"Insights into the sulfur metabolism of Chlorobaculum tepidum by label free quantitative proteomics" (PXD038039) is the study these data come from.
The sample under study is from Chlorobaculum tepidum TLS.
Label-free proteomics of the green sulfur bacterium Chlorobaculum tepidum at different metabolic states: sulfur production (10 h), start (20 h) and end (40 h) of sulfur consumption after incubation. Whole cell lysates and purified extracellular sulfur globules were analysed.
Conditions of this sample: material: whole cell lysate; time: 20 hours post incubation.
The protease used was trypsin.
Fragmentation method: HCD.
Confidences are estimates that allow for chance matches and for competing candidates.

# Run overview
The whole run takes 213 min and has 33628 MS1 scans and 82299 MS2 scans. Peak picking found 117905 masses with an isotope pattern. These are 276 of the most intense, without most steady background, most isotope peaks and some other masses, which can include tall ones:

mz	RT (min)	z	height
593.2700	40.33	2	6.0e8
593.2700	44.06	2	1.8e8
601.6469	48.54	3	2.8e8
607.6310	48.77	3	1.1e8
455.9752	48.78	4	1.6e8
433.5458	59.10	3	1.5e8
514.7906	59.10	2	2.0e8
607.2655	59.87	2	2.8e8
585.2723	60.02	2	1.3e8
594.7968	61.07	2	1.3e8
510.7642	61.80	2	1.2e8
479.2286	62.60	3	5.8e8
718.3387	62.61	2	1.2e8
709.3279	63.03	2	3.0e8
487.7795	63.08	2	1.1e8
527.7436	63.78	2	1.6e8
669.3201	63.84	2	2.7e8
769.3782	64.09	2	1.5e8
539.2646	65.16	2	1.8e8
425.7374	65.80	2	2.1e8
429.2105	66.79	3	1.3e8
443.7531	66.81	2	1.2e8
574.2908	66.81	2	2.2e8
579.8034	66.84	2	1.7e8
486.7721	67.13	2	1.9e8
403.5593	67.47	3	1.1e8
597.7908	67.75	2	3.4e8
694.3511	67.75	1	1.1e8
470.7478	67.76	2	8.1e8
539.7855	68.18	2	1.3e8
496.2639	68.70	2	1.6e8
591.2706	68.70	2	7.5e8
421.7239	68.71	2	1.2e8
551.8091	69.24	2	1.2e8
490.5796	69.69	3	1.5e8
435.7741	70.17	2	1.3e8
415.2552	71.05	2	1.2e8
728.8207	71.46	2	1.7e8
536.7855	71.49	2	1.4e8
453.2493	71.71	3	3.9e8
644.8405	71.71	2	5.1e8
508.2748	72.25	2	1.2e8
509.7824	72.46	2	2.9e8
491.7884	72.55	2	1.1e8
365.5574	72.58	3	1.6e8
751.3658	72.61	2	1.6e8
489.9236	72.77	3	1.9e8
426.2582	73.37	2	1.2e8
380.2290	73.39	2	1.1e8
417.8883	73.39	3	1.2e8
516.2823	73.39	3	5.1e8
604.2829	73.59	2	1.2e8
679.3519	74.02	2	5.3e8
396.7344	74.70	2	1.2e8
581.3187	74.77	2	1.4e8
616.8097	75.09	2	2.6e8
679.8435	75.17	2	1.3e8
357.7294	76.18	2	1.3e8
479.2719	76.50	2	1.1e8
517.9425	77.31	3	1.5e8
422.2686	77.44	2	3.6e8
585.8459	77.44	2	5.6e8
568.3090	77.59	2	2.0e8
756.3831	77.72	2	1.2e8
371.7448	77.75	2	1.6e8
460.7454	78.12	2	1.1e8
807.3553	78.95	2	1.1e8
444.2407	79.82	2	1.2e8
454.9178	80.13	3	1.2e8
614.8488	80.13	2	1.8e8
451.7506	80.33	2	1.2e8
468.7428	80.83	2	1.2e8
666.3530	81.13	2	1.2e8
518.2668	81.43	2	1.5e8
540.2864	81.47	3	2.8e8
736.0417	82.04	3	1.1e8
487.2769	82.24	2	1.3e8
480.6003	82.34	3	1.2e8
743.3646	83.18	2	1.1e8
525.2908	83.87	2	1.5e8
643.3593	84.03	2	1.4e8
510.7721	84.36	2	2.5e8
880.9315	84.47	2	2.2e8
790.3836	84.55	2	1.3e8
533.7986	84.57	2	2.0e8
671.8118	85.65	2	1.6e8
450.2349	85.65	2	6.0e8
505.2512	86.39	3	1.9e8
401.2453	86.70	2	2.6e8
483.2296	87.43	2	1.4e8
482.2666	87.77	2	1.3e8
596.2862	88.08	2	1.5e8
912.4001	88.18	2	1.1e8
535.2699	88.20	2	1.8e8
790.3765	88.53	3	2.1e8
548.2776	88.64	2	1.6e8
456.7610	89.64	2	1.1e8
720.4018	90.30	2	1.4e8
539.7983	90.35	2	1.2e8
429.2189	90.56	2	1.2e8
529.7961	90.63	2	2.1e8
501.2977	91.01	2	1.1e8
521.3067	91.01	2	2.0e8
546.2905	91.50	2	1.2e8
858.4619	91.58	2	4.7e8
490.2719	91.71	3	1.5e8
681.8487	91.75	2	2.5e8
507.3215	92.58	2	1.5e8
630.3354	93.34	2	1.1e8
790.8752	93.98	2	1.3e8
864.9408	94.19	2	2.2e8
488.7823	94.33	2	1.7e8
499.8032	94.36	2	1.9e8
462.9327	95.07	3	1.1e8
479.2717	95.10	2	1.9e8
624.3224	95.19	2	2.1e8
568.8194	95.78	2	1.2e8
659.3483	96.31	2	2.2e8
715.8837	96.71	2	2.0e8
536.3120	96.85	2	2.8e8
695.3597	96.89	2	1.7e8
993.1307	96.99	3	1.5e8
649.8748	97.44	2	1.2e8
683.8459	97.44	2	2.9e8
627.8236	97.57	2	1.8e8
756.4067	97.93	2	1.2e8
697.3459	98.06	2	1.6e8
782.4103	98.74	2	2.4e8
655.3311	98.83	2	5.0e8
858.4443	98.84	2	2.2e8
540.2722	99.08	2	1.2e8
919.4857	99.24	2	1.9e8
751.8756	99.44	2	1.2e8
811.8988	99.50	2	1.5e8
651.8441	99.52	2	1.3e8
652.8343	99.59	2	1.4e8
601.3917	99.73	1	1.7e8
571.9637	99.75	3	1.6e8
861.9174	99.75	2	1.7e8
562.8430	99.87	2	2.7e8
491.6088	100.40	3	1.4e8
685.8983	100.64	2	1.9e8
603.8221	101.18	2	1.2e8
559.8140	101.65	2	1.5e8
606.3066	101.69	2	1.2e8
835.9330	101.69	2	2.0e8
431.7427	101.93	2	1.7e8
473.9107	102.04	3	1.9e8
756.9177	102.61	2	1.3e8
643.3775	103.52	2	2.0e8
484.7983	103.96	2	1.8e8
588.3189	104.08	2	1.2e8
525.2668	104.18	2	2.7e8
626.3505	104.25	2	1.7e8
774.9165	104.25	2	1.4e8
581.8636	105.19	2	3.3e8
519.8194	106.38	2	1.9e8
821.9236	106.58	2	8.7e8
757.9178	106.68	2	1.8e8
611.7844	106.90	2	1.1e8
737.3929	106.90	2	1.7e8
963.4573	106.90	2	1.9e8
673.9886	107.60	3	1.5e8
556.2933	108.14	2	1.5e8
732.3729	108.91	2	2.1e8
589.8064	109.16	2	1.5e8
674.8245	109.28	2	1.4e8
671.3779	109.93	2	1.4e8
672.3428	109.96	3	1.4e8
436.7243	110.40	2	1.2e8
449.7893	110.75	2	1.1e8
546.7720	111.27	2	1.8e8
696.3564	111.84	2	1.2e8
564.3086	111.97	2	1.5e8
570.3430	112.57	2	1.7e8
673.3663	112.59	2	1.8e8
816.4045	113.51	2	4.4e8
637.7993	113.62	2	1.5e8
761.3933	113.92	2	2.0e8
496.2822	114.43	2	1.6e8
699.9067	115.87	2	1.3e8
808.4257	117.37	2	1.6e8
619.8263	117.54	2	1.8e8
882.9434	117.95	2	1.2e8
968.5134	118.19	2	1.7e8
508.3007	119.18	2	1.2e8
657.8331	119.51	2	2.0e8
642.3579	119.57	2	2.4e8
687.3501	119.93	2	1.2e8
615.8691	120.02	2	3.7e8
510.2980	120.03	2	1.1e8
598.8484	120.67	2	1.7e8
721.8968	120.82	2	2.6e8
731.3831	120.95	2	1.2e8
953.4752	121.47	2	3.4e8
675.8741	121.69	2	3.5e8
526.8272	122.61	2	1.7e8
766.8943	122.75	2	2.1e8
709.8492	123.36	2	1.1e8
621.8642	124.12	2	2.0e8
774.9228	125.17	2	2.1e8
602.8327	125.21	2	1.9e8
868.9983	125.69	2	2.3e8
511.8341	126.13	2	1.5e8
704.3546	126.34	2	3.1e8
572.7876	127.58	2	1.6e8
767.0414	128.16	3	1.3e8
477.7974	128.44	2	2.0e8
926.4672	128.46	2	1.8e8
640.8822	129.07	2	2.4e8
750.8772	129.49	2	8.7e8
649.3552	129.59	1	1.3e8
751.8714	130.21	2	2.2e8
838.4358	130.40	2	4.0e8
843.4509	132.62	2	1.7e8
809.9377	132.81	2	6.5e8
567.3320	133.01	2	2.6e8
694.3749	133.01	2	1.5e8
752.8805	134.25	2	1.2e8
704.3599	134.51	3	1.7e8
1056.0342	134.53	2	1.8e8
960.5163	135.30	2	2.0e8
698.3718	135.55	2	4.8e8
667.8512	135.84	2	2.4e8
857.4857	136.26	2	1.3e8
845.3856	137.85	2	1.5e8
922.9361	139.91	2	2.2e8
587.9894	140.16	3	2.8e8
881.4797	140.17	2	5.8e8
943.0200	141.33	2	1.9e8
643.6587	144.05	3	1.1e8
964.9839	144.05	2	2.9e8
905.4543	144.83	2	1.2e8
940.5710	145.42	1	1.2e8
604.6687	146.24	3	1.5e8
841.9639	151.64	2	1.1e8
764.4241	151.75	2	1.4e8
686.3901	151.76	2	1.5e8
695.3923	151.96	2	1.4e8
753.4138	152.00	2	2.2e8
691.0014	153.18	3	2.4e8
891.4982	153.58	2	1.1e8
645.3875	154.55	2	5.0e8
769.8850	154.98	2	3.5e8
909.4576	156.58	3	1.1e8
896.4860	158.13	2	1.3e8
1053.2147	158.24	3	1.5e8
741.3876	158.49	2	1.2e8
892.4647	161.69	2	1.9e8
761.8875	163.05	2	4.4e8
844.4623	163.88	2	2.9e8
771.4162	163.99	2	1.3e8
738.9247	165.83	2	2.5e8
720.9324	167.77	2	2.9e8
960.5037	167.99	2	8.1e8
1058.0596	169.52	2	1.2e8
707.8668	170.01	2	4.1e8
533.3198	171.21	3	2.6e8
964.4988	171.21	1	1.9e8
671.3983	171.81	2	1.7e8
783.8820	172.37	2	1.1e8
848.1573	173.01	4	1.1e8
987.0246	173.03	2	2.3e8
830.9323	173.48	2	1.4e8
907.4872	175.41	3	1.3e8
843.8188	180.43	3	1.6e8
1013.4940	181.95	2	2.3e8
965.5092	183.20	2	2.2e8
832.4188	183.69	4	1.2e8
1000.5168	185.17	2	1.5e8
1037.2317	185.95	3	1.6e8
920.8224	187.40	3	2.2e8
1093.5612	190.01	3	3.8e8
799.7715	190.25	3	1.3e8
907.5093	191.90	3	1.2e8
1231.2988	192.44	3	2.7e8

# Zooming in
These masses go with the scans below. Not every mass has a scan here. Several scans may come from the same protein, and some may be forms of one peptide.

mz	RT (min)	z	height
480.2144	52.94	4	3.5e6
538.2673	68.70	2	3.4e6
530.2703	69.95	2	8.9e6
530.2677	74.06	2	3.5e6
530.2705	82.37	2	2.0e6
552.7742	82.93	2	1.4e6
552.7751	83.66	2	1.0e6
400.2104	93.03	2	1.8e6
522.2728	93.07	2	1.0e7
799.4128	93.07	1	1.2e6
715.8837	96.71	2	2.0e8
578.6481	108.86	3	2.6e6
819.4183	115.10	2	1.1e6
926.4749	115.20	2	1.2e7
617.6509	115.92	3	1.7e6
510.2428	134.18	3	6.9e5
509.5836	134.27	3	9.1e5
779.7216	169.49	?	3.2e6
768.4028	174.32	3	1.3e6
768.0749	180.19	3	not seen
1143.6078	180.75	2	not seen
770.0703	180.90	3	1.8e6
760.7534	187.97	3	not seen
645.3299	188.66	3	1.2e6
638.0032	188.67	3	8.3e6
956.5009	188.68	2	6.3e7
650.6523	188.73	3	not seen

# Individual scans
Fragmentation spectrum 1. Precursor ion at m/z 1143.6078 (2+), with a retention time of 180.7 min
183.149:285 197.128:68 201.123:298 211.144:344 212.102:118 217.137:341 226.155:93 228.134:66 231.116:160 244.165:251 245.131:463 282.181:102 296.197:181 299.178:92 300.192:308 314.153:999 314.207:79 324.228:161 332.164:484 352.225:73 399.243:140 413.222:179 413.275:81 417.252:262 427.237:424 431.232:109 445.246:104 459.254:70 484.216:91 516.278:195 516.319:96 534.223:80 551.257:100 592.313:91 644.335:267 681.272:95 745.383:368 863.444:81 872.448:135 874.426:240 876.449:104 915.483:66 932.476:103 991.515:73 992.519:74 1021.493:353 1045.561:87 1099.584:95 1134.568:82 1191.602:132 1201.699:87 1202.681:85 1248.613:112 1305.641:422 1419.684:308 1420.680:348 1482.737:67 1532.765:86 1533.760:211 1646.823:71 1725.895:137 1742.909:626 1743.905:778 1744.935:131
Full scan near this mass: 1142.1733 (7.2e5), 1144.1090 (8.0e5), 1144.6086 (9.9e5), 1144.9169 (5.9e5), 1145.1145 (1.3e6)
Ion assignments: y2+ +PK = 244.165 | y5+ +GSA = 459.254 | y6+ +G = 516.278 | y8+ +GA = 644.335 | y9+ +T = 745.383 | y10+ +E = 874.426 | y11+ +F = 1021.493 | y12+ +L = 1134.568 | y13+ +G = 1191.602 | y14+ +G = 1248.613 | y15+ +G = 1305.641 | y16+ +N = 1419.684 | y17+ +L = 1532.765 | y19+ +PL = 1742.909 | b2+ +ML = 245.131 | b3+ +S = 332.164 | b4+ +I = 445.246 | y2-H2O+ = 226.155 | y19-NH3++ = 863.444 | b3-H2O+ = 314.153 | b4-H2O+ = 427.237 | a2+ = 217.137 | a4+ = 417.252 | int(PL-CO) = 183.149 | int(VP) = 197.128 | int(LS) = 201.123 | int(PL) = 211.144 | int(LN) = 228.134 | int(SIV-H2O) = 282.181 | int(LSI-H2O) = 296.197 | int(SIV) = 300.192 | int(LSI) = 314.207 | int(PLL) = 324.228 | int(LSIV) = 413.275 | y16+ iso1 = 1420.680 | y19+ iso1 = 1743.905
ID: MLSIVPLLNGGGLFETGAGGSAPK
P(correct): 0.99
Source protein: Isocitrate dehydrogenase [NADP] (icd, Q8KFH5)

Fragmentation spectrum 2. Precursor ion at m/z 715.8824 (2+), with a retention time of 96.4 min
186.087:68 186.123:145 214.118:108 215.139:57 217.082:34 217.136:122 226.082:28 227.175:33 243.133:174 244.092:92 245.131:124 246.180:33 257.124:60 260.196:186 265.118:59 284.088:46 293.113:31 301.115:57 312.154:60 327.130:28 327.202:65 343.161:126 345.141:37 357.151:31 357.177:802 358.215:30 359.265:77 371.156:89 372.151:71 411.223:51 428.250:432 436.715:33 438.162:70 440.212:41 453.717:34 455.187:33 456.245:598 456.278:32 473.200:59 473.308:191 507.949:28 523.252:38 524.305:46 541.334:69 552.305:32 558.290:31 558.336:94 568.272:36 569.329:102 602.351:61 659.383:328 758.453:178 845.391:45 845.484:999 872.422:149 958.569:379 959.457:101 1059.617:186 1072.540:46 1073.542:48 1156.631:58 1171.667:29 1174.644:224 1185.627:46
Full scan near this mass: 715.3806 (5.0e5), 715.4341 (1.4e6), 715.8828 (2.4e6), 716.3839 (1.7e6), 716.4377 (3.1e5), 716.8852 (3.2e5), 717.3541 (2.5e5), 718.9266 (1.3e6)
Ion assignments: y5+ = 558.336 | y6+ +T = 659.383 | y7+ +V = 758.453 | y8+ +S = 845.484 | y9+ +I = 958.569 | y10+ +T = 1059.617 | y11+ +D = 1174.644 | b3+ +AGQ = 257.124 | b4+ +D = 372.151 | b5+ +T = 473.200 | y11-H2O+ = 1156.631 | b5-H2O+ = 455.187 | b6-H2O+ = 568.272 | int(GQD) = 301.115 | int(QDT-H2O) = 327.130 | int(NVL) = 327.202 | int(QDT) = 345.141
ID: AGQDTISVTGNVLR
P(correct): 0.99
Source protein: Isocitrate dehydrogenase [NADP] (icd, Q8KFH5)
Apparently also in the isolation window: MILLSPQEQQSR, charge 2, m/z 715.38; its peaks: b2+ = 245.131 | b3+ = 358.215 | y7+ = 872.422 | y8+ = 959.457 | y9+ = 1072.540 | y10+ = 1185.627

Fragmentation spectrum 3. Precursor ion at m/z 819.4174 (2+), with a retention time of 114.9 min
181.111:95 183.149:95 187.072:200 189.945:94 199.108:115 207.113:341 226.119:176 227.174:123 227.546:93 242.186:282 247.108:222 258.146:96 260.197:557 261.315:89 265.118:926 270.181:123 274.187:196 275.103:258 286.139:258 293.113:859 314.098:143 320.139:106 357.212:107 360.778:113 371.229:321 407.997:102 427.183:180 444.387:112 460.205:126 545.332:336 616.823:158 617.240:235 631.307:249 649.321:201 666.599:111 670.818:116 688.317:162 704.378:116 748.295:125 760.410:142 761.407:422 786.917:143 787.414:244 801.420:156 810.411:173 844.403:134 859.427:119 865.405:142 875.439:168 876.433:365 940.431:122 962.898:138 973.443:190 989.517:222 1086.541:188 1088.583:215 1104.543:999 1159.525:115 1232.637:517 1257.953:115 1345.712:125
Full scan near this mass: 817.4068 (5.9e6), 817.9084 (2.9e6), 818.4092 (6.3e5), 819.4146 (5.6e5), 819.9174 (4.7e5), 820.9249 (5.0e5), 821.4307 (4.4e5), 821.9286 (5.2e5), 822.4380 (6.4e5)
Ion assignments: y2+ +IK = 260.197 | y5+ +GVE = 545.332 | y7+ +TD = 761.407 | y8+ +D = 876.433 | y9+ +L = 989.517 | y10+ +D = 1104.543 | y11+ +K = 1232.637 | y11++ = 616.823 | y12+ +L = 1345.712 | b2+ +EY = 293.113 | b5+ +LKD = 649.321 | y2-H2O+ = 242.186 | y3-H2O+ = 371.229 | y10-H2O+ = 1086.541 | b2-H2O+ = 275.103 | b5-H2O+ = 631.307 | b7-H2O+ = 859.427 | a2+ = 265.118 | prec-H2O++ = 810.411 | int(GVE) = 286.139 | int(LKD) = 357.212
ID: EYLKDLDTDGVEIK
P(correct): 0.99
Source protein: Isocitrate dehydrogenase [NADP] (icd, Q8KFH5)

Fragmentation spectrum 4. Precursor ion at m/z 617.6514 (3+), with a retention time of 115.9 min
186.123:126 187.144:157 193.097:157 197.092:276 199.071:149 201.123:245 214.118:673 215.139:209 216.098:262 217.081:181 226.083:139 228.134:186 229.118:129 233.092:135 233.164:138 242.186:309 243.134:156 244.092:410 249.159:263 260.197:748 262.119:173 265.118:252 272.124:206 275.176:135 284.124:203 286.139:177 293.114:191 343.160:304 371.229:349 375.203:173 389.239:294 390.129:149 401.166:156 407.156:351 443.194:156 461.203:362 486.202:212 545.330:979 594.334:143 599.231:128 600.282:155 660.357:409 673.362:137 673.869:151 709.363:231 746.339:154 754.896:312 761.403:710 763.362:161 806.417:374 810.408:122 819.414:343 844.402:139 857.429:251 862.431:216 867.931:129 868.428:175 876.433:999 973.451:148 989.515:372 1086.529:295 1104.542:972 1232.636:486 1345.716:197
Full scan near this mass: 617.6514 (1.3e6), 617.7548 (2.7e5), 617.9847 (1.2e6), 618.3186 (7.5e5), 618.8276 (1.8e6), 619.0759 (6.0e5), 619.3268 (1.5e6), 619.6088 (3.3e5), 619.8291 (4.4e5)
Compared with scan 3, the neutral mass is about 213.11 Da heavier. The peaks in common include that scan's y2+, y5+, y7+, y8+, y9+, y10+, y11+ and y12+. Shifted by that mass: scan 3's b5+ to 862.431 (b7+ here).
Ion assignments: y2+ +IK = 260.197 | y3+ +E = 389.239 | y5+ +GV = 545.330 | y6+ +D = 660.357 | y7+ +T = 761.403 | y8+ +D = 876.433 | y9+ +L = 989.515 | y10+ +D = 1104.542 | y11+ +K = 1232.636 | y12+ +L = 1345.716 | y12++ = 673.362 | y13++ +Y = 754.896 | y14++ +E = 819.414 | b2+ +VN = 214.118 | b3+ +E = 343.160 | b7+ = 862.431 | y2-H2O+ = 242.186 | y3-H2O+ = 371.229 | y10-H2O+ = 1086.529 | y14-H2O++ = 810.408 | y15-NH3++ = 867.931 | b2-NH3+ = 197.092 | b15-NH3++ = 844.402 | a2+ = 186.123 | int(DT-H2O) = 199.071 | int(DL-CO) = 201.123 | int(EI-CO) = 215.139 | int(NE-CO) = 216.098 | int(DT) = 217.081 | int(NE-H2O) = 226.083 | int(DL) = 229.118 | int(EI) = 243.134 | int(NE) = 244.092 | int(EY-CO) = 265.118 | int(DGV) = 272.124 | int(GVE) = 286.139 | int(EY) = 293.114 | int(DGVE) = 401.166 | int(NEY) = 407.156 | y12++ iso1 = 673.869 | y15-NH3++ iso1 = 868.428
ID: VNEYLKDLDTDGVEIK
P(correct): 0.99
Source protein: Isocitrate dehydrogenase [NADP] (icd, Q8KFH5)

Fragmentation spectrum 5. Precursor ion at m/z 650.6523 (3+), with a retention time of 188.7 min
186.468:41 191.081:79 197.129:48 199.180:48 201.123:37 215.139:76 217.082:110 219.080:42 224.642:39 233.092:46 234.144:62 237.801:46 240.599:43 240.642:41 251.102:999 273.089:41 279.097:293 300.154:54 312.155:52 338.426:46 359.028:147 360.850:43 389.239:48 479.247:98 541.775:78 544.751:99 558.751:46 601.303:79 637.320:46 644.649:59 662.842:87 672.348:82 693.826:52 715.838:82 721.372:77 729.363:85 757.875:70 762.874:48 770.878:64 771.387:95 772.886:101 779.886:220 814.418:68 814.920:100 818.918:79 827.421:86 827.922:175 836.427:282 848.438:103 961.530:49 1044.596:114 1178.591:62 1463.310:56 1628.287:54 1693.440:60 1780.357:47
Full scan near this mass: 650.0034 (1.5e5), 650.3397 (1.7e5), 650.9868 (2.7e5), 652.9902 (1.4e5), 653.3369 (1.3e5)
Ion assignments: y2+ +SK = 234.144 | y5+ +GTS = 479.247 | y7+ +EL = 721.372 | y10+ +PII = 1044.596 | y13++ +D(+37.95)LF = 729.363 | y14++ +T = 779.886 | y15++ +L = 836.427 | b2+ +DY = 279.097 | y14-H2O++ = 770.878 | y15-H2O++ = 827.421 | y15-NH3++ = 827.922 | a2+ = 251.102 | prec-H2O+++ = 644.649 | int(LT-H2O) = 197.129 | int(LT) = 215.139 | int(ELG) = 300.154 | y14-H2O++ iso1 = 771.387
ID: DYLTDLFPIIELGTSSK with a calcium ion in place of two protons (+37.947 Da) (unlocalised)
P(correct): 0.40
Next best: anything else, probability 0.60
Source protein: Isocitrate dehydrogenase [NADP] (icd, Q8KFH5), if the peptide is right

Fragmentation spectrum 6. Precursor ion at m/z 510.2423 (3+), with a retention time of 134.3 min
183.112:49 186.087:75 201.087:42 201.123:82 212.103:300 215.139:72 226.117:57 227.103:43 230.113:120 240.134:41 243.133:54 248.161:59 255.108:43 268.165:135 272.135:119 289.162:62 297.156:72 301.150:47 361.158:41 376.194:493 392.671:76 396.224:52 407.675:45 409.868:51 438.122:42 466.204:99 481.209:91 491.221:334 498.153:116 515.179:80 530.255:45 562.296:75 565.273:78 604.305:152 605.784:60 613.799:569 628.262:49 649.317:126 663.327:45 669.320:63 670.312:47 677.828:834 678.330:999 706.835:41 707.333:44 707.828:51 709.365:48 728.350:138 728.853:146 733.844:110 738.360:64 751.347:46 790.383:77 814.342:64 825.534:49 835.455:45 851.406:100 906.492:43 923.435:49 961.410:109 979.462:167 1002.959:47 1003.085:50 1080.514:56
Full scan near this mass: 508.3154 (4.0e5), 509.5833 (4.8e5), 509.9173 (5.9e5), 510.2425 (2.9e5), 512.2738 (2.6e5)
Ion assignments: y2+ +NR = 289.162 | y3+ +S = 376.194 | y4+ +D(+23.96) = 515.179 | y5+ +L = 628.262 | y6+ +W = 814.342 | y6++ = 407.675 | y7+ +F = 961.410 | y7++ = 481.209 | b3+ +ATG = 230.113 | b4+ +A = 301.150 | y2-NH3+ = 272.135 | y4-NH3+ = 498.153 | y10-H2O++ = 605.784 | b3-H2O+ = 212.103 | int(GAP) = 226.117 | int(APA) = 240.134 | int(PAV) = 268.165 | int(GAPA) = 297.156
ID: ATGAPAVFWLDSNR and an aluminium ion in place of three protons (+23.958 Da), position not fixed by the fragments
P(correct): 0.90
Source protein: Isocitrate dehydrogenase [NADP] (icd, Q8KFH5)

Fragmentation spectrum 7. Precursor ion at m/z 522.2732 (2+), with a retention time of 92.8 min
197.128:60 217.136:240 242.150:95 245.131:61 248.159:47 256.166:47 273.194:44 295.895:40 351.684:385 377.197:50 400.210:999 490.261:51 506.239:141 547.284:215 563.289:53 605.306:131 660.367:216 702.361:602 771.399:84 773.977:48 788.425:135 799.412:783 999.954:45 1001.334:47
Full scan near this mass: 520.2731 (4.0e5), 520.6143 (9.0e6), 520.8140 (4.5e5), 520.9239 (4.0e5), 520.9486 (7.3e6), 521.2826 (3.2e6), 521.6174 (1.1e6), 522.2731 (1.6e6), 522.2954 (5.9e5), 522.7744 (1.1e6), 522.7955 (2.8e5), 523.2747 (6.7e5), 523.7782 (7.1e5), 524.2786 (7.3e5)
Ion assignments: y3+ +AMR = 377.197 | y4+ +E = 506.239 | y5+ +V = 605.306 | y6+ +P = 702.361 | y6++ = 351.684 | y7+ +P = 799.412 | y7++ = 400.210 | b2+ +IM = 245.131 | a2+ = 217.136 | int(PV) = 197.128
ID: IMPPVEAMR
P(correct): 0.99
Source protein: Isocitrate dehydrogenase [NADP] (icd, Q8KFH5)

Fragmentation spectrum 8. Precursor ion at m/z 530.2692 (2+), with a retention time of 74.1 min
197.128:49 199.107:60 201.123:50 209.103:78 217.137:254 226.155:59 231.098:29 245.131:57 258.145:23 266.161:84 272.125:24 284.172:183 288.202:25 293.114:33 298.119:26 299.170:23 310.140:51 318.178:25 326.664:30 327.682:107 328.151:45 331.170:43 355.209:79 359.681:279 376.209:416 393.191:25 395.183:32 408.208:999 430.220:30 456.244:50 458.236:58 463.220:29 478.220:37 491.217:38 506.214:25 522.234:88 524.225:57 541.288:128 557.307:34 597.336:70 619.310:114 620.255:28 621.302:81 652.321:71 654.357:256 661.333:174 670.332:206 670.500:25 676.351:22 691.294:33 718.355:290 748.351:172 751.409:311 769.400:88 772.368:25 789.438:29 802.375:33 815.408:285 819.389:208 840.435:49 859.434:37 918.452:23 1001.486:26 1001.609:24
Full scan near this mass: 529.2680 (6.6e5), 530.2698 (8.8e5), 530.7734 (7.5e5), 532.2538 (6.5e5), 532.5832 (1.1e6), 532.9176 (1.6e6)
Relative to scan 7, the neutral mass is about 15.99 Da heavier. The peaks in common include scan 7's b2+. Moved by the same mass, divided by the ion's charge: scan 7's y3+ to 393.191, y4+ to 522.234, y5+ to 621.302, y6+ to 718.355, y6++ to 359.681.
Ion assignments: y3+ +AM(+15.99)R = 393.191 | y4+ +E = 522.234 | y5+ +V = 621.302 | y6+ +P = 718.355 | y6++ = 359.681 | y7+ +P = 815.408 | y7++ = 408.208 | b2+ +IM = 245.131 | y4-CH4SO+ = 458.236 | y5-CH4SO+ = 557.307 | y6-CH4SO+ = 654.357 | y6-CH4SO++ = 327.682 | y7-CH4SO+ = 751.409 | y7-CH4SO++ = 376.209 | a2+ = 217.137
ID: IMPPVEAM(+15.99)R
P(correct): 0.99
Source protein: Isocitrate dehydrogenase [NADP] (icd, Q8KFH5)
Apparently also in the isolation window: KPTEYEAVEWAHK, charge 3, m/z 529.93; its peaks: b2+ = 226.155 | y2+ = 284.172 | y3+ = 355.209 | b4+ = 456.244 | y4+ = 541.288 | b5+ = 619.310 | y5+ = 670.332 | b6+ = 748.351 | y6+ = 769.400 | b7+ = 819.389 | y7+ = 840.435 | b8+ = 918.452

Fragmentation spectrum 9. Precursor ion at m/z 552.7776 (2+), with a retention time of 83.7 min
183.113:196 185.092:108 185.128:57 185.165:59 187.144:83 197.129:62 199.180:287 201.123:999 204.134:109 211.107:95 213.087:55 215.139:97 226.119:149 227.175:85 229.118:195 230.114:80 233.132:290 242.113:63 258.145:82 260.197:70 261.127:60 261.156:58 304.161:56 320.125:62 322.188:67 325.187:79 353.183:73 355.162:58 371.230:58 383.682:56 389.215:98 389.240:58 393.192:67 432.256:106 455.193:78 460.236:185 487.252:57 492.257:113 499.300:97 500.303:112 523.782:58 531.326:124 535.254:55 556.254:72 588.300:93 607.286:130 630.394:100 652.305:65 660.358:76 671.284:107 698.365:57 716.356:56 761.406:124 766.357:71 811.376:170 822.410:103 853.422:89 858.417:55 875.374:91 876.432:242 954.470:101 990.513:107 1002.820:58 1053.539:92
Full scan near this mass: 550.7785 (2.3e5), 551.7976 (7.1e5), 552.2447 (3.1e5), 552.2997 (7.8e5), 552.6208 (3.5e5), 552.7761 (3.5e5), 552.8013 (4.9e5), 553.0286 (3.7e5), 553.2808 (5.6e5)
Compared with scan 3, the neutral mass is about 533.28 Da lighter. The peaks in common include scan 3's y2+, y7+ and y8+.
Ion assignments: y2+ +IK = 260.197 | y3+ +E = 389.240 | y6+ +DGV = 660.358 | y7+ +T = 761.406 | y8+ +D = 876.432 | b2+ +DL = 229.118 | y3-H2O+ = 371.230 | y8-H2O+ = 858.417 | b2-H2O+ = 211.107 | a2+ = 201.123
ID: DLDTDGVEIK
P(correct): 0.90
Source protein: Isocitrate dehydrogenase [NADP] (icd, Q8KFH5)

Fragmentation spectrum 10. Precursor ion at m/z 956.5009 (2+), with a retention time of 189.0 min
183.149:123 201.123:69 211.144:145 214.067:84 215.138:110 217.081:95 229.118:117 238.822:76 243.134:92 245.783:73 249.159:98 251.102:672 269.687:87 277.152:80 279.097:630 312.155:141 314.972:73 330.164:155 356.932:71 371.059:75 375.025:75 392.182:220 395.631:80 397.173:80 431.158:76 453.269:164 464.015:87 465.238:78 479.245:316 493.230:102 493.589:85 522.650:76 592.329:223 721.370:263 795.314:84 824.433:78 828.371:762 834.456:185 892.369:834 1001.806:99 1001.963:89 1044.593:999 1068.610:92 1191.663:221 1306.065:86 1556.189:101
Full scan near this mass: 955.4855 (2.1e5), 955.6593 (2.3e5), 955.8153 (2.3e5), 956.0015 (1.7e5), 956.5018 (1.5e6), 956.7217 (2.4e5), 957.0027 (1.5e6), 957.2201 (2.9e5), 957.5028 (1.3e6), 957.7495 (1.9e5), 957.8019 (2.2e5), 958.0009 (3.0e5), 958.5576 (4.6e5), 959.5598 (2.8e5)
Ion assignments: y5+ = 479.245 | y6+ +L = 592.329 | y7+ +E = 721.370 | y8+ +I = 834.456 | y10+ +PI = 1044.593 | y11+ +F = 1191.663 | b2+ +DY = 279.097 | b3+ +L = 392.182 | b4+ +T = 493.230 | a2+ = 251.102 | int(PI-CO) = 183.149 | int(DL-CO) = 201.123 | int(PI) = 211.144 | int(LT) = 215.138 | int(TD) = 217.081 | int(DL) = 229.118 | int(IE) = 243.134 | int(YL-CO) = 249.159 | int(YL) = 277.152 | int(LTD-H2O) = 312.155 | int(LTD) = 330.164 | int(PIIE) = 453.269
ID: DYLTDLFPIIELGTSSK
P(correct): 0.99
Source protein: Isocitrate dehydrogenase [NADP] (icd, Q8KFH5)

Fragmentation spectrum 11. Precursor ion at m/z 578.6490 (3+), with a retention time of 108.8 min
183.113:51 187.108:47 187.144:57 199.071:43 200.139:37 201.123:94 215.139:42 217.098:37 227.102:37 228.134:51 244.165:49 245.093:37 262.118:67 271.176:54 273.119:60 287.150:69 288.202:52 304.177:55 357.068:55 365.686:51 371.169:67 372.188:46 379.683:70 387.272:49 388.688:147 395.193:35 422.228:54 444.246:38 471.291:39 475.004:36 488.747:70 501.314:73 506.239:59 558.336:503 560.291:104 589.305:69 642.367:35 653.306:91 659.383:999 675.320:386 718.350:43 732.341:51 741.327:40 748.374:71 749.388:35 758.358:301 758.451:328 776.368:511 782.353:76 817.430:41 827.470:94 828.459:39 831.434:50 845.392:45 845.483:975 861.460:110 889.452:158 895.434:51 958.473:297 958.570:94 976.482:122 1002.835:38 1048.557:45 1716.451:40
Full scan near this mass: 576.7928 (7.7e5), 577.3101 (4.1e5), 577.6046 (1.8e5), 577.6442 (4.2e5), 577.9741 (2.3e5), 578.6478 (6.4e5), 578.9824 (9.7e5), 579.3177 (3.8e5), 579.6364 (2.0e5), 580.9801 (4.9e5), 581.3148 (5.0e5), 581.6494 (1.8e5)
Relative to scan 2, the neutral mass is about 303.17 Da heavier. Shared peaks include scan 2's y5+, y6+, y7+, y8+ and y9+. Moved by the same mass: scan 2's b3+ to 560.291 (b5+ here), b4+ to 675.320 (b6+ here), b5+ to 776.368 (b7+ here).
Ion assignments: y2+ +LR = 288.202 | y3+ +V = 387.272 | y4+ +N = 501.314 | y5+ +G = 558.336 | y6+ +T = 659.383 | y7+ +V = 758.451 | y8+ +S = 845.483 | y9+ +I = 958.570 | b2+ +FR = 304.177 | b5+ +AGQ = 560.291 | b6+ +D = 675.320 | b7+ +T = 776.368 | b7++ = 388.688 | b8+ +I = 889.452 | b9+ +S = 976.482 | b9++ = 488.747 | y2-NH3+ = 271.176 | y8-H2O+ = 827.470 | y8-NH3+ = 828.459 | b2-NH3+ = 287.150 | b7-H2O+ = 758.358 | b7-H2O++ = 379.683 | b9-H2O+ = 958.473 | a7+ = 748.374 | a8+ = 861.460 | int(IS-H2O) = 183.113 | int(SV) = 187.108 | int(TI-CO) = 187.144 | int(IS) = 201.123 | int(TI) = 215.139 | int(TGN) = 273.119 | int(VTGN) = 372.188
ID: FRAGQDTISVTGNVLR
P(correct): 0.99
Source protein: Isocitrate dehydrogenase [NADP] (icd, Q8KFH5)

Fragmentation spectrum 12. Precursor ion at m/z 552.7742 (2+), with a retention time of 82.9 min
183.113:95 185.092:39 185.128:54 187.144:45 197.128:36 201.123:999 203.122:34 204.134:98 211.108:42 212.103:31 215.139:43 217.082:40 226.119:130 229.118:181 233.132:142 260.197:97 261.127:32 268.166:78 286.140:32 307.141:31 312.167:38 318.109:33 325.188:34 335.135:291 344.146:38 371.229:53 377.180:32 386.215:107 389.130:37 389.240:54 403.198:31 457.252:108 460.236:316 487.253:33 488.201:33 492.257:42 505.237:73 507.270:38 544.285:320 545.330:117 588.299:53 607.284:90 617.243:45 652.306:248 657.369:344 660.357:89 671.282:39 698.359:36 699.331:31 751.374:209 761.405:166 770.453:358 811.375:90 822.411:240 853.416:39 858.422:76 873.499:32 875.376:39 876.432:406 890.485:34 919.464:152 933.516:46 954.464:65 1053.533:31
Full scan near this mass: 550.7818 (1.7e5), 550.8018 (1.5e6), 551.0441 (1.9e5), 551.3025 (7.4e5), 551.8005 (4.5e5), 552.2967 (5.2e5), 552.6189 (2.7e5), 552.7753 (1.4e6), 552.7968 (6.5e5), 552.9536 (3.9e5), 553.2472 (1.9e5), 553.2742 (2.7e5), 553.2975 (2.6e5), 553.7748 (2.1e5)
The same precursor as scan 9. Recurring here: that scan's b2+, y2+, y3+, y6+, y7+ and y8+.
Ion assignments: y2+ +IK = 260.197 | y3+ +E = 389.240 | y5+ +GV = 545.330 | y6+ +D = 660.357 | y7+ +T = 761.405 | y8+ +D = 876.432 | b2+ +DL = 229.118 | b3+ +D = 344.146 | b6+ +TDG = 617.243 | y3-H2O+ = 371.229 | y8-H2O+ = 858.422 | b2-H2O+ = 211.108 | a2+ = 201.123 | int(GVE) = 286.140 | int(DTDG) = 389.130
ID: DLDTDGVEIK
P(correct): 0.99
Source protein: Isocitrate dehydrogenase [NADP] (icd, Q8KFH5)
Apparently also in the isolation window: LAPAVFQSDR, charge 2, m/z 552.30; its peaks: b2+ = 185.128 | y3+ = 377.180 | y4+ = 505.237 | y5+ = 652.306 | y6+ = 751.374 | y7+ = 822.411 | y8+ = 919.464

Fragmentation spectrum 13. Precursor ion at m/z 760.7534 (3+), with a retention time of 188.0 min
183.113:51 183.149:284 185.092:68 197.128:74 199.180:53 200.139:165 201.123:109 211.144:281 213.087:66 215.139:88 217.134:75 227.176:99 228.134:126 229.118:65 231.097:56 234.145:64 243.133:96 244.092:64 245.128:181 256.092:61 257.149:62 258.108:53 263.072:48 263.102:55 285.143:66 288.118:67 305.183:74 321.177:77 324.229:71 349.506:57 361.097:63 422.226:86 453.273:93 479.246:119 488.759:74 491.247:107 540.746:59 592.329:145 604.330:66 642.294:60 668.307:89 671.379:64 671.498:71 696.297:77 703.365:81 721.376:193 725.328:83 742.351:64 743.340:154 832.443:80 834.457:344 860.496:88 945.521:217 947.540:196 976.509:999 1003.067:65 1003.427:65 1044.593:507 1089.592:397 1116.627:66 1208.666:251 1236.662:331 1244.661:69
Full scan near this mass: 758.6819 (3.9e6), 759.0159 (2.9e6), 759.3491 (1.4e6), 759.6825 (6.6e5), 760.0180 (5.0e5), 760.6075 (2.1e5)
Relative to scan 10, this peptide measures about 368.25 Da heavier. Recurring here: scan 10's y5+, y6+, y7+, y8+ and y10+.
Ion assignments: y2+ +SK = 234.145 | y3+ +S = 321.177 | y4+ +T = 422.226 | y5+ +G = 479.246 | y6+ +L = 592.329 | y7+ +E = 721.376 | y8+ +I = 834.457 | y9+ +I = 947.540 | y10+ +P = 1044.593 | b8+ = 976.509 | b8++ = 488.759 | b9+ +L = 1089.592 | b10+ +F = 1236.662 | y7-H2O+ = 703.365 | a10+ = 1208.666 | int(PI-CO) = 183.149 | int(LT-H2O) = 197.128 | int(II-CO) = 199.180 | int(DL-CO) = 201.123 | int(PI) = 211.144 | int(LT) = 215.139 | int(FP-CO) = 217.134 | int(II) = 227.176 | int(DL) = 229.118 | int(IE) = 243.133 | int(FP) = 245.128 | int(PII) = 324.229 | int(PIIE) = 453.273
ID: VLRDYLTDLFPIIELGTSSK
P(correct): 0.99
Source protein: Isocitrate dehydrogenase [NADP] (icd, Q8KFH5)

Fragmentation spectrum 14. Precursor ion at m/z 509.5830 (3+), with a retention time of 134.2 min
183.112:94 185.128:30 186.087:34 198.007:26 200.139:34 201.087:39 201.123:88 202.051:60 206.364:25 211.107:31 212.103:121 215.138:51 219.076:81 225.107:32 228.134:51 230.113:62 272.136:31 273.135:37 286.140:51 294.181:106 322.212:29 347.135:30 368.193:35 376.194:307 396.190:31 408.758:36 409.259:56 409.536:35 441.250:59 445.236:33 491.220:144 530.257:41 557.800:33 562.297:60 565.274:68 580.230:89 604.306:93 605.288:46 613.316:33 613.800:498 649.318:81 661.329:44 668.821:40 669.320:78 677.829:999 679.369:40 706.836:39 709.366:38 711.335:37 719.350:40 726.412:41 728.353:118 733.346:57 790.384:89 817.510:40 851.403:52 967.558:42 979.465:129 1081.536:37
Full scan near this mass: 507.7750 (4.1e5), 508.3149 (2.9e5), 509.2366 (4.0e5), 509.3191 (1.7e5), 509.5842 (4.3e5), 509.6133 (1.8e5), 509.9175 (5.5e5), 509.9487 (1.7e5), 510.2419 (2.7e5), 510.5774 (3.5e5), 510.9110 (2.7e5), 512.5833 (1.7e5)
Ion assignments: none
ID: unknown

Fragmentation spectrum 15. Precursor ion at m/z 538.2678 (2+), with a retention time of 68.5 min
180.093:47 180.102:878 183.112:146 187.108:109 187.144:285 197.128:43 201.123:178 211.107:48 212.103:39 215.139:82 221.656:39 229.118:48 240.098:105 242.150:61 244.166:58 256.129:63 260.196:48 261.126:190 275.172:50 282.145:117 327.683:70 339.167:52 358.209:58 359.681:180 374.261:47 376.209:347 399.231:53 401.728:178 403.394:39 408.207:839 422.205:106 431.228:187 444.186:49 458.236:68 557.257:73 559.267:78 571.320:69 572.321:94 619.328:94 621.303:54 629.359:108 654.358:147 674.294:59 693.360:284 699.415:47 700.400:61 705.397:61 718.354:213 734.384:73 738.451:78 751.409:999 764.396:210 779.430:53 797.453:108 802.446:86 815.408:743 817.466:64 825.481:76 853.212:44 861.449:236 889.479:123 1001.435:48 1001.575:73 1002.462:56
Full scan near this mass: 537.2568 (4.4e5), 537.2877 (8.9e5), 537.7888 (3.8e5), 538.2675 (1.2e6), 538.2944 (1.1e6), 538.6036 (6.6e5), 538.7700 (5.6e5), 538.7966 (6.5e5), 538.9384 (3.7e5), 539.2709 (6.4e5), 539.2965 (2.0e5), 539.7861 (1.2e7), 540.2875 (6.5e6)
Against scan 8, this peptide measures about 16.00 Da heavier. Recurring here: that scan's y5+, y6+, y6++, y7+ and y7++. Moved by the same mass: that scan's b2+ to 261.126.
Ion assignments: y5+ = 621.303 | y6+ +P = 718.354 | y6++ = 359.681 | y7+ +P = 815.408 | y7++ = 408.207 | b2+ +IM(+15.99) = 261.126 | y4-CH4SO+ = 458.236 | y6-CH4SO+ = 654.358 | y6-CH4SO++ = 327.683 | y7-CH4SO+ = 751.409 | y7-CH4SO++ = 376.209 | b2-CH4SO+ = 197.128
ID: IM(+15.99)PPVEAM(+15.99)R
P(correct): 0.90
Source protein: Isocitrate dehydrogenase [NADP] (icd, Q8KFH5)

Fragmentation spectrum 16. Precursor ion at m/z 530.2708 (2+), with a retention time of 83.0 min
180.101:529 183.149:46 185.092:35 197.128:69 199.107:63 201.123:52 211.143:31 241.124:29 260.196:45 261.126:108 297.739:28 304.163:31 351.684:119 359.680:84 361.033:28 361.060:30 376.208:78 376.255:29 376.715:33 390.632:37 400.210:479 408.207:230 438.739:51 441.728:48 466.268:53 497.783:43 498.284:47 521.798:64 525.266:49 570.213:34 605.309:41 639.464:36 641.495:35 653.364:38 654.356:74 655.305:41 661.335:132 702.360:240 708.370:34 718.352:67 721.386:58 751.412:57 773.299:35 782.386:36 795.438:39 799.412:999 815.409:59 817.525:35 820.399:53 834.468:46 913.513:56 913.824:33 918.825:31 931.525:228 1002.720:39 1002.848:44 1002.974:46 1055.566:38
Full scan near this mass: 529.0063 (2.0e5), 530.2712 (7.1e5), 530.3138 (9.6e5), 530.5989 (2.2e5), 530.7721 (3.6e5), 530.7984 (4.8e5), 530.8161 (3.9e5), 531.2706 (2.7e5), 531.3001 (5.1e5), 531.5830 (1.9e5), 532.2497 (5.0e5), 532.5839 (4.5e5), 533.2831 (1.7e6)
Relative to scan 15, the neutral mass is about 15.99 Da lighter. The peaks in common include that scan's b2+. Moved by the same mass, divided by the ion's charge: scan 15's y5+ to 605.309, y6+ to 702.360, y6++ to 351.684, y7+ to 799.412, y7++ to 400.210.
Ion assignments: y5+ = 605.309 | y6+ +P = 702.360 | y6++ = 351.684 | y7+ +P = 799.412 | y7++ = 400.210 | b2+ +IM(+15.99) = 261.126 | y7-NH3+ = 782.386 | b2-CH4SO+ = 197.128
ID: IM(+15.99)PPVEAMR
P(correct): 0.90
Source protein: Isocitrate dehydrogenase [NADP] (icd, Q8KFH5)
Apparently also in the isolation window: KPLNEAFLK, charge 2, m/z 530.31; its peaks: y2+ = 260.196 | b6+ = 653.364 | y6+ = 721.386 | y7+ = 834.468 | b8+ = 913.513 | y8+ = 931.525

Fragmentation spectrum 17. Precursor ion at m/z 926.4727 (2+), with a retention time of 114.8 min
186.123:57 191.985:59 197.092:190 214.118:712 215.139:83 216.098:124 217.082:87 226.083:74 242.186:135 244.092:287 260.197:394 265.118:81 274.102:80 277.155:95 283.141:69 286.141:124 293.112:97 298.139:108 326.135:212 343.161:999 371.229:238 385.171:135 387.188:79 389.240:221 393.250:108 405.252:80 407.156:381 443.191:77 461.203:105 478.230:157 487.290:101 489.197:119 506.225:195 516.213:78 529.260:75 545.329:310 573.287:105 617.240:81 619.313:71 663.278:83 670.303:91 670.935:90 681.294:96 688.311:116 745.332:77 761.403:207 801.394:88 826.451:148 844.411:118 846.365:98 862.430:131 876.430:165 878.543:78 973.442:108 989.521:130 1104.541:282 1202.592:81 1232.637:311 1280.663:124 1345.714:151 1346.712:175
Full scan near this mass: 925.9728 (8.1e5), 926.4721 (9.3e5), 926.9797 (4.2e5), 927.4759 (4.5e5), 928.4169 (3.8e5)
Ion assignments: y2+ +IK = 260.197 | y3+ +E = 389.240 | y5+ +GV = 545.329 | y7+ +TD = 761.403 | y8+ +D = 876.430 | y9+ +L = 989.521 | y10+ +D = 1104.541 | y11+ +K = 1232.637 | y12+ +L = 1345.714 | b2+ +VN = 214.118 | b3+ +E = 343.161 | b4+ +Y = 506.225 | b5+ +L = 619.313 | b7+ +KD = 862.430 | y2-H2O+ = 242.186 | y3-H2O+ = 371.229 | b2-NH3+ = 197.092 | b3-NH3+ = 326.135 | b4-NH3+ = 489.197 | a2+ = 186.123 | a4+ = 478.230 | int(NE-CO) = 216.098 | int(DT) = 217.082 | int(NE-H2O) = 226.083 | int(NE) = 244.092 | int(EY-CO) = 265.118 | int(TDG) = 274.102 | int(YL) = 277.155 | int(GVE) = 286.141 | int(EY) = 293.112 | int(YLK) = 405.252 | int(NEY) = 407.156 | y12+ iso1 = 1346.712
ID: VNEYLKDLDTDGVEIK picked at isotope +1
P(correct): 0.99
Source protein: Isocitrate dehydrogenase [NADP] (icd, Q8KFH5)

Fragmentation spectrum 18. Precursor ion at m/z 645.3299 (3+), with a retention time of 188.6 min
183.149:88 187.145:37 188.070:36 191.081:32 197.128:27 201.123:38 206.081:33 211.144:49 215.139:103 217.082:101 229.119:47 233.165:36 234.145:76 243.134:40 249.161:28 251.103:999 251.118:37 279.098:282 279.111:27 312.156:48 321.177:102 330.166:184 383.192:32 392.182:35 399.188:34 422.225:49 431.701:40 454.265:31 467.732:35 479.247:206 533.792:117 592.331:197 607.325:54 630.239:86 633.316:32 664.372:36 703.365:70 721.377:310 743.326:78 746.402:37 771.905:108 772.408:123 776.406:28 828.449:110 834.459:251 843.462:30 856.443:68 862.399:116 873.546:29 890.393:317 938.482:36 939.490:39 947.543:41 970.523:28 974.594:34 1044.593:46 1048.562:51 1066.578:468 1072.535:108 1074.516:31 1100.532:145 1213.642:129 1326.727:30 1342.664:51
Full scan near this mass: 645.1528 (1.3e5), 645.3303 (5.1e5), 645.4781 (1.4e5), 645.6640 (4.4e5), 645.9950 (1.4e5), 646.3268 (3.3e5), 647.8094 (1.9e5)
Relative to scan 10, this peptide measures about 21.98 Da heavier. The peaks in common include that scan's b2+, b3+, y5+, y6+, y7+, y8+ and y10+.
Ion assignments: y2+ +SK = 234.145 | y3+ +S = 321.177 | y4+ +T = 422.225 | y5+ +G = 479.247 | y6+ +L = 592.331 | y7+ +E = 721.377 | y8+ +I = 834.459 | y9+ +I = 947.543 | y10+ +P = 1044.593 | y14++ = 771.905 | y15++ +L = 828.449 | b2+ +DY = 279.098 | b3+ +L = 392.182 | b5+ +TD(+21.98) = 630.239 | b6+ +L = 743.326 | b7+ +F = 890.393 | b9+ +PI = 1100.532 | b11+ +IE = 1342.664 | y7-H2O+ = 703.365 | a2+ = 251.103 | a7+ = 862.399 | a9+ = 1072.535 | int(PI-CO) = 183.149 | int(LT-CO) = 187.145 | int(LT-H2O) = 197.128 | int(PI) = 211.144 | int(LT) = 215.139 | int(IE) = 243.134 | y14++ iso1 = 772.408
ID: DYLTDLFPIIELGTSSK plus a sodium ion in place of a proton (+21.982 Da), site not determined
P(correct): 0.90
Source protein: Isocitrate dehydrogenase [NADP] (icd, Q8KFH5)

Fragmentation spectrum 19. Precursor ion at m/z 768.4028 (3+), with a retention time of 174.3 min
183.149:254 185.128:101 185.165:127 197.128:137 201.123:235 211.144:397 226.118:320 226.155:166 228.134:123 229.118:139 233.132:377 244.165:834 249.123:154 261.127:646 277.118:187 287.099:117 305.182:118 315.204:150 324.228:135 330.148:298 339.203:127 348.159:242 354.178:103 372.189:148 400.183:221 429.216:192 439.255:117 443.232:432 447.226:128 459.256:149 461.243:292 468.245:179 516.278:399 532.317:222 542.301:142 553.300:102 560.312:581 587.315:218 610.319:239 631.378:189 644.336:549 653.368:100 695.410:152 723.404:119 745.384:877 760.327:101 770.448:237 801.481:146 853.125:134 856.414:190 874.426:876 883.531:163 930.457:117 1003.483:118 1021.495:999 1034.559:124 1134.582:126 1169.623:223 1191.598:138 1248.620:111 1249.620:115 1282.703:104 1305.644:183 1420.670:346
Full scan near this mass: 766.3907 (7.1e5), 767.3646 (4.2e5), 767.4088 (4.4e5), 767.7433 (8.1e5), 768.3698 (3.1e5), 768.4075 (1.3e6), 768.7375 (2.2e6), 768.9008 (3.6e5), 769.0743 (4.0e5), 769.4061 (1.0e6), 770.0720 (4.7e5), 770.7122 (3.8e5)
Compared with scan 1, the neutral mass is about 16.99 Da heavier. Recurring here: scan 1's y8+, y9+, y10+, y11+, y12+, y13+, y14+ and y15+.
Ion assignments: y2+ +PK = 244.165 | y3+ +A = 315.204 | y5+ +GS = 459.256 | y6+ +G = 516.278 | y7+ +A = 587.315 | y8+ +G = 644.336 | y9+ +T = 745.384 | y10+ +E = 874.426 | y11+ +F = 1021.495 | y12+ +L = 1134.582 | y13+ +G = 1191.598 | y14+ +G = 1248.620 | y15+ +G = 1305.644 | y16+ +N(+0.98) = 1420.670 | b2+ +M(+15.99)L = 261.127 | b3+ +S = 348.159 | b4+ +I = 461.243 | b5+ +V = 560.312 | b7+ +PL = 770.448 | b8+ +L = 883.531 | b12+ = 1169.623 | b13+ +L = 1282.703 | y2-H2O+ = 226.155 | y10-H2O+ = 856.414 | y11-H2O+ = 1003.483 | b2-CH4SO+ = 197.128 | b3-H2O+ = 330.148 | b4-H2O+ = 443.232 | b5-H2O+ = 542.301 | a2+ = 233.132 | a5+ = 532.317 | int(PL-CO) = 183.149 | int(LS) = 201.123 | int(PL) = 211.144 | int(GGL) = 228.134 | int(LN(+0.98)) = 229.118 | int(FE-CO) = 249.123 | int(FE) = 277.118 | int(N(+0.98)GGG) = 287.099 | int(PLL) = 324.228 | int(PLLN(+0.98)) = 439.255 | int(GLFE) = 447.226 | int(PLLN(+0.98)GG) = 553.300 | y14+ iso1 = 1249.620
ID: M(+15.99)LSIVPLLN(+0.98)GGGLFETGAGGSAPK
P(correct): 0.99
Source protein: Isocitrate dehydrogenase [NADP] (icd, Q8KFH5)

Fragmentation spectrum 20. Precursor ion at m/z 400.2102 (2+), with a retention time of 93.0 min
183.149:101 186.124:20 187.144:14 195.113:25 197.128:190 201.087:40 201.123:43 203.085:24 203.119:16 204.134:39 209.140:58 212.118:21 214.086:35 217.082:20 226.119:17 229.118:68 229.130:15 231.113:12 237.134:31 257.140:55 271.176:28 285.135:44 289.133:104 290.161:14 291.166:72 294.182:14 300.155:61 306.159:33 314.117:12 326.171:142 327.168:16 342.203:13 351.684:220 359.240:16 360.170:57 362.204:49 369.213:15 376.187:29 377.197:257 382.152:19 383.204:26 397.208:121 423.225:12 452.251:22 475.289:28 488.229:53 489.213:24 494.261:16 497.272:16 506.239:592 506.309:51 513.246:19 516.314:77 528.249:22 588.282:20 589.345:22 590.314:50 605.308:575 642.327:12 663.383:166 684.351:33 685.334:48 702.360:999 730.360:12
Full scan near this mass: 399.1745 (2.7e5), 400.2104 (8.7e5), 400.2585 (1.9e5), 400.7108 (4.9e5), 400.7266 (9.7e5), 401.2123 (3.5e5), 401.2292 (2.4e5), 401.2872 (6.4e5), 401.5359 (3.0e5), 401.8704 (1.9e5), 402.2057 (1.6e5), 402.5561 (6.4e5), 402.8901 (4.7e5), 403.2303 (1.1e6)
Compared with scan 7, the neutral mass is about 244.13 Da lighter. Shared peaks include scan 7's y3+, y4+, y5+, y6+ and y6++.
Ion assignments: y2+ +MR = 306.159 | y3+ +A = 377.197 | y4+ +E = 506.239 | y5+ +V = 605.308 | y6+ +P = 702.360 | y6++ = 351.684 | b2+ +PP = 195.113 | b3+ +V = 294.182 | b4+ +E = 423.225 | b5+ +A = 494.261 | y2-NH3+ = 289.133 | y3-NH3+ = 360.170 | y4-H2O+ = 488.229 | y4-NH3+ = 489.213 | y5-NH3+ = 588.282 | y6-H2O+ = 684.351 | y6-NH3+ = 685.334 | int(PV) = 197.128 | int(EA) = 201.087 | int(VE-CO) = 201.123 | int(AM) = 203.085 | int(VE) = 229.118 | int(VEA) = 300.155 | int(PVE) = 326.171 | int(PVEA) = 397.208 | int(PVEAM) = 528.249
ID: PPVEAMR
P(correct): 0.99
Source protein: Isocitrate dehydrogenase [NADP] (icd, Q8KFH5)

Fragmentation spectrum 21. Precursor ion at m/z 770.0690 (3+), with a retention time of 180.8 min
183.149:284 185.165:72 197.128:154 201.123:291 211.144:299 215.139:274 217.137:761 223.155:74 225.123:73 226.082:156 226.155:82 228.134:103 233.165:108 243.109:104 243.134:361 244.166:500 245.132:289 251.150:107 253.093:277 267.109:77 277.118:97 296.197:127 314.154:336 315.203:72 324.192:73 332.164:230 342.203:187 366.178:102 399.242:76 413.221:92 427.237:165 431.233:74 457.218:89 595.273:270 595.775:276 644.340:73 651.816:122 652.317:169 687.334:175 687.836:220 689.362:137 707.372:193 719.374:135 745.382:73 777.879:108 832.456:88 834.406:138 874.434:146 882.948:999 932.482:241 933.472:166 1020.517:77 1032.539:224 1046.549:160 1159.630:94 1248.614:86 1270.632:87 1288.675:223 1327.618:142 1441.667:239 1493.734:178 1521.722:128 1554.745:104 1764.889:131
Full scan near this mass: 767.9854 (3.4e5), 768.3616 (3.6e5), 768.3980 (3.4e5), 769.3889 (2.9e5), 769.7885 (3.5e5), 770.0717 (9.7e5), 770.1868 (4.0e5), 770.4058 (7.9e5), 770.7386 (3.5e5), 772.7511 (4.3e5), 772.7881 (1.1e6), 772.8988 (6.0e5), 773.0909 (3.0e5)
Compared with scan 1, this peptide measures about 21.98 Da heavier. Recurring here: that scan's b2+, b3+, y2+, y8+ and y9+. Shifted by that mass: that scan's y15+ to 1327.618, y16+ to 1441.667, y17+ to 1554.745, y19+ to 1764.889.
Ion assignments: y2+ +PK = 244.166 | y3+ +A = 315.203 | y8+ = 644.340 | y9+ +T = 745.382 | y15+ = 1327.618 | y16+ +N = 1441.667 | y17+ +L = 1554.745 | y17++ = 777.879 | y19+ +PL = 1764.889 | y19++ = 882.948 | y20++ +V = 932.482 | y22++ +SI = 1032.539 | b2+ +ML = 245.132 | b3+ +S = 332.164 | y2-H2O+ = 226.155 | y19-NH3++ = 874.434 | b3-H2O+ = 314.154 | b4-H2O+ = 427.237 | a2+ = 217.137 | int(PL-CO) = 183.149 | int(VP) = 197.128 | int(LS) = 201.123 | int(PL) = 211.144 | int(LN) = 228.134 | int(GAGG) = 243.109
ID: MLSIVPLLNGGGLFETGAGGSAPK, carrying a sodium ion in place of a proton (+21.982 Da) at an undetermined site
P(correct): 0.90
Source protein: Isocitrate dehydrogenase [NADP] (icd, Q8KFH5)

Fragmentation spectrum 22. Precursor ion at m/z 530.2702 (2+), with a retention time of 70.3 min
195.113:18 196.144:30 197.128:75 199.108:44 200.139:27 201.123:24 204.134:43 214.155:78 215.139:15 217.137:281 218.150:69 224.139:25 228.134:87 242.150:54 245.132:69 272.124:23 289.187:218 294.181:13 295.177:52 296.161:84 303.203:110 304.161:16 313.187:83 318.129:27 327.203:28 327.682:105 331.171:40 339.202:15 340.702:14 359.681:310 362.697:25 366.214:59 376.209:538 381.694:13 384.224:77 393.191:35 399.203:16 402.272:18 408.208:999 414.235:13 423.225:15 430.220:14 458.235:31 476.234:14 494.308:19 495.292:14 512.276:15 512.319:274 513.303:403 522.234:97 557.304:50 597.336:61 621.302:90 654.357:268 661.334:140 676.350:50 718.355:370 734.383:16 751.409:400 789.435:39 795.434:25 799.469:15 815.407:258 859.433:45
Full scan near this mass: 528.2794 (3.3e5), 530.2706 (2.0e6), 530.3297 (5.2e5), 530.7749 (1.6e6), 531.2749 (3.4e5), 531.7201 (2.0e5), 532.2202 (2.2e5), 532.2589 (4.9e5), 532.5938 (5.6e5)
Same precursor as scan 8, but 4 min earlier. The peaks in common include that scan's b2+, y3+, y4+, y5+, y6+, y6++, y7+ and y7++.
Ion assignments: y3+ +AM(+15.99)R = 393.191 | y4+ +E = 522.234 | y5+ +V = 621.302 | y6+ +P = 718.355 | y6++ = 359.681 | y7+ +P = 815.407 | y7++ = 408.208 | b2+ +IM = 245.132 | y4-CH4SO+ = 458.235 | y5-CH4SO+ = 557.304 | y6-CH4SO+ = 654.357 | y6-CH4SO++ = 327.682 | y7-CH4SO+ = 751.409 | y7-CH4SO++ = 376.209 | y7-H2O++ = 399.203 | a2+ = 217.137 | int(PPV) = 294.181 | int(PPVE) = 423.225
ID: IMPPVEAM(+15.99)R
P(correct): 0.99
Source protein: Isocitrate dehydrogenase [NADP] (icd, Q8KFH5)

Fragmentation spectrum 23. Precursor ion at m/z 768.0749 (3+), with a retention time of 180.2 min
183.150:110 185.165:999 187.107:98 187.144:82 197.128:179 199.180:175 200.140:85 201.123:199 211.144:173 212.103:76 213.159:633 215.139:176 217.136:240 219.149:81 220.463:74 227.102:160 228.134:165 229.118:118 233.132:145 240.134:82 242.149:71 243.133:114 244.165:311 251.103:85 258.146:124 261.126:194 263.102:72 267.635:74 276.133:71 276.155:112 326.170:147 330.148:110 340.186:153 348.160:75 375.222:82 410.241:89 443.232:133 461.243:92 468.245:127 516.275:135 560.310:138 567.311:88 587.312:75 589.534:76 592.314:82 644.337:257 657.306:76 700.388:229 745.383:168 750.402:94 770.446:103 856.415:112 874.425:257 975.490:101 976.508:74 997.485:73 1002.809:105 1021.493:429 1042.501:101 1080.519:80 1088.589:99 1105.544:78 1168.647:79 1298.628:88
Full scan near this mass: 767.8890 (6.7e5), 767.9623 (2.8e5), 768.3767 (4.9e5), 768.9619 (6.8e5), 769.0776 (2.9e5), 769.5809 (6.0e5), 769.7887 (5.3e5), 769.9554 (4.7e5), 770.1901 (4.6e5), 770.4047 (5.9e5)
Relative to scan 19, the neutral mass is about 0.98 Da lighter. Recurring here: scan 19's b7+, y2+, y6+, y7+, y8+, y9+, y10+ and y11+. Moved by the same mass: scan 19's b12+ to 1168.647.
Ion assignments: y2+ +PK = 244.165 | y6+ = 516.275 | y7+ +A = 587.312 | y8+ +G = 644.337 | y9+ +T = 745.383 | y10+ +E = 874.425 | y11+ +F = 1021.493 | b2+ +M(+15.99)L = 261.126 | b3+ +S = 348.160 | b4+ +I = 461.243 | b5+ +V = 560.310 | b7+ +PL = 770.446 | b12+ = 1168.647 | y10-H2O+ = 856.415 | b2-CH4SO+ = 197.128 | b3-H2O+ = 330.148 | b4-H2O+ = 443.232 | a2+ = 233.132 | int(GGL) = 228.134
ID: M(+15.99)LSIVPLLNGGGLFETGAGGSAPK
P(correct): 0.99
Source protein: Isocitrate dehydrogenase [NADP] (icd, Q8KFH5)

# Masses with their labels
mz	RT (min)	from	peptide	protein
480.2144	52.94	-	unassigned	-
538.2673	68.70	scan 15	IM(+15.99)PPVEAM(+15.99)R	icd
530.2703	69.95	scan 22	IMPPVEAM(+15.99)R	icd
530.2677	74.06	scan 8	IMPPVEAM(+15.99)R	icd
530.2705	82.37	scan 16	IM(+15.99)PPVEAMR	icd
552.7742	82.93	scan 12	DLDTDGVEIK	icd
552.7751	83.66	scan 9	DLDTDGVEIK	icd
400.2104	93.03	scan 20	PPVEAMR	icd
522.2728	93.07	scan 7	IMPPVEAMR	icd
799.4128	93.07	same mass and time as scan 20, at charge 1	PPVEAMR	icd
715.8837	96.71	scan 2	AGQDTISVTGNVLR	icd
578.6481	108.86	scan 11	FRAGQDTISVTGNVLR	icd
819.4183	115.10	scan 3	EYLKDLDTDGVEIK	icd
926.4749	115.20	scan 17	VNEYLKDLDTDGVEIK picked at isotope +1	icd
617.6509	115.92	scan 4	VNEYLKDLDTDGVEIK	icd
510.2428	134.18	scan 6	ATGAPAVFWLDSNR, carrying an aluminium ion in place of three protons (+23.958 Da) at an undetermined site	icd
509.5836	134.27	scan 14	unassigned	-
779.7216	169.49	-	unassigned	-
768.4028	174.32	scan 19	M(+15.99)LSIVPLLN(+0.98)GGGLFETGAGGSAPK	icd
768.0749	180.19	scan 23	M(+15.99)LSIVPLLNGGGLFETGAGGSAPK	icd
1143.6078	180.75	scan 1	MLSIVPLLNGGGLFETGAGGSAPK	icd
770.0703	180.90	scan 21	MLSIVPLLNGGGLFETGAGGSAPK, carrying a sodium ion in place of a proton (+21.982 Da) at an undetermined site	icd
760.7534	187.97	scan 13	VLRDYLTDLFPIIELGTSSK	icd
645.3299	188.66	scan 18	DYLTDLFPIIELGTSSK + a sodium ion in place of a proton (+21.982 Da) (site open)	icd
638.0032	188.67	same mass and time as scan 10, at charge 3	DYLTDLFPIIELGTSSK	icd
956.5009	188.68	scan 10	DYLTDLFPIIELGTSSK	icd
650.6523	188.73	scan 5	DYLTDLFPIIELGTSSK and a calcium ion in place of two protons (+37.947 Da), position not fixed by the fragments (only a guess)	icd, if the peptide is right

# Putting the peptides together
- Scans 1, 2, 3, 4, 6, 7, 8, 9, 10, 11, 12, 13, 15, 16, 17, 18, 19, 20, 21, 22 and 23: 11 peptides of Isocitrate dehydrogenase [NADP] (icd, Q8KFH5). These scans cover residues 480-493, 503-527 and 533-589 of its 741 residues. Scan 5 may belong here too.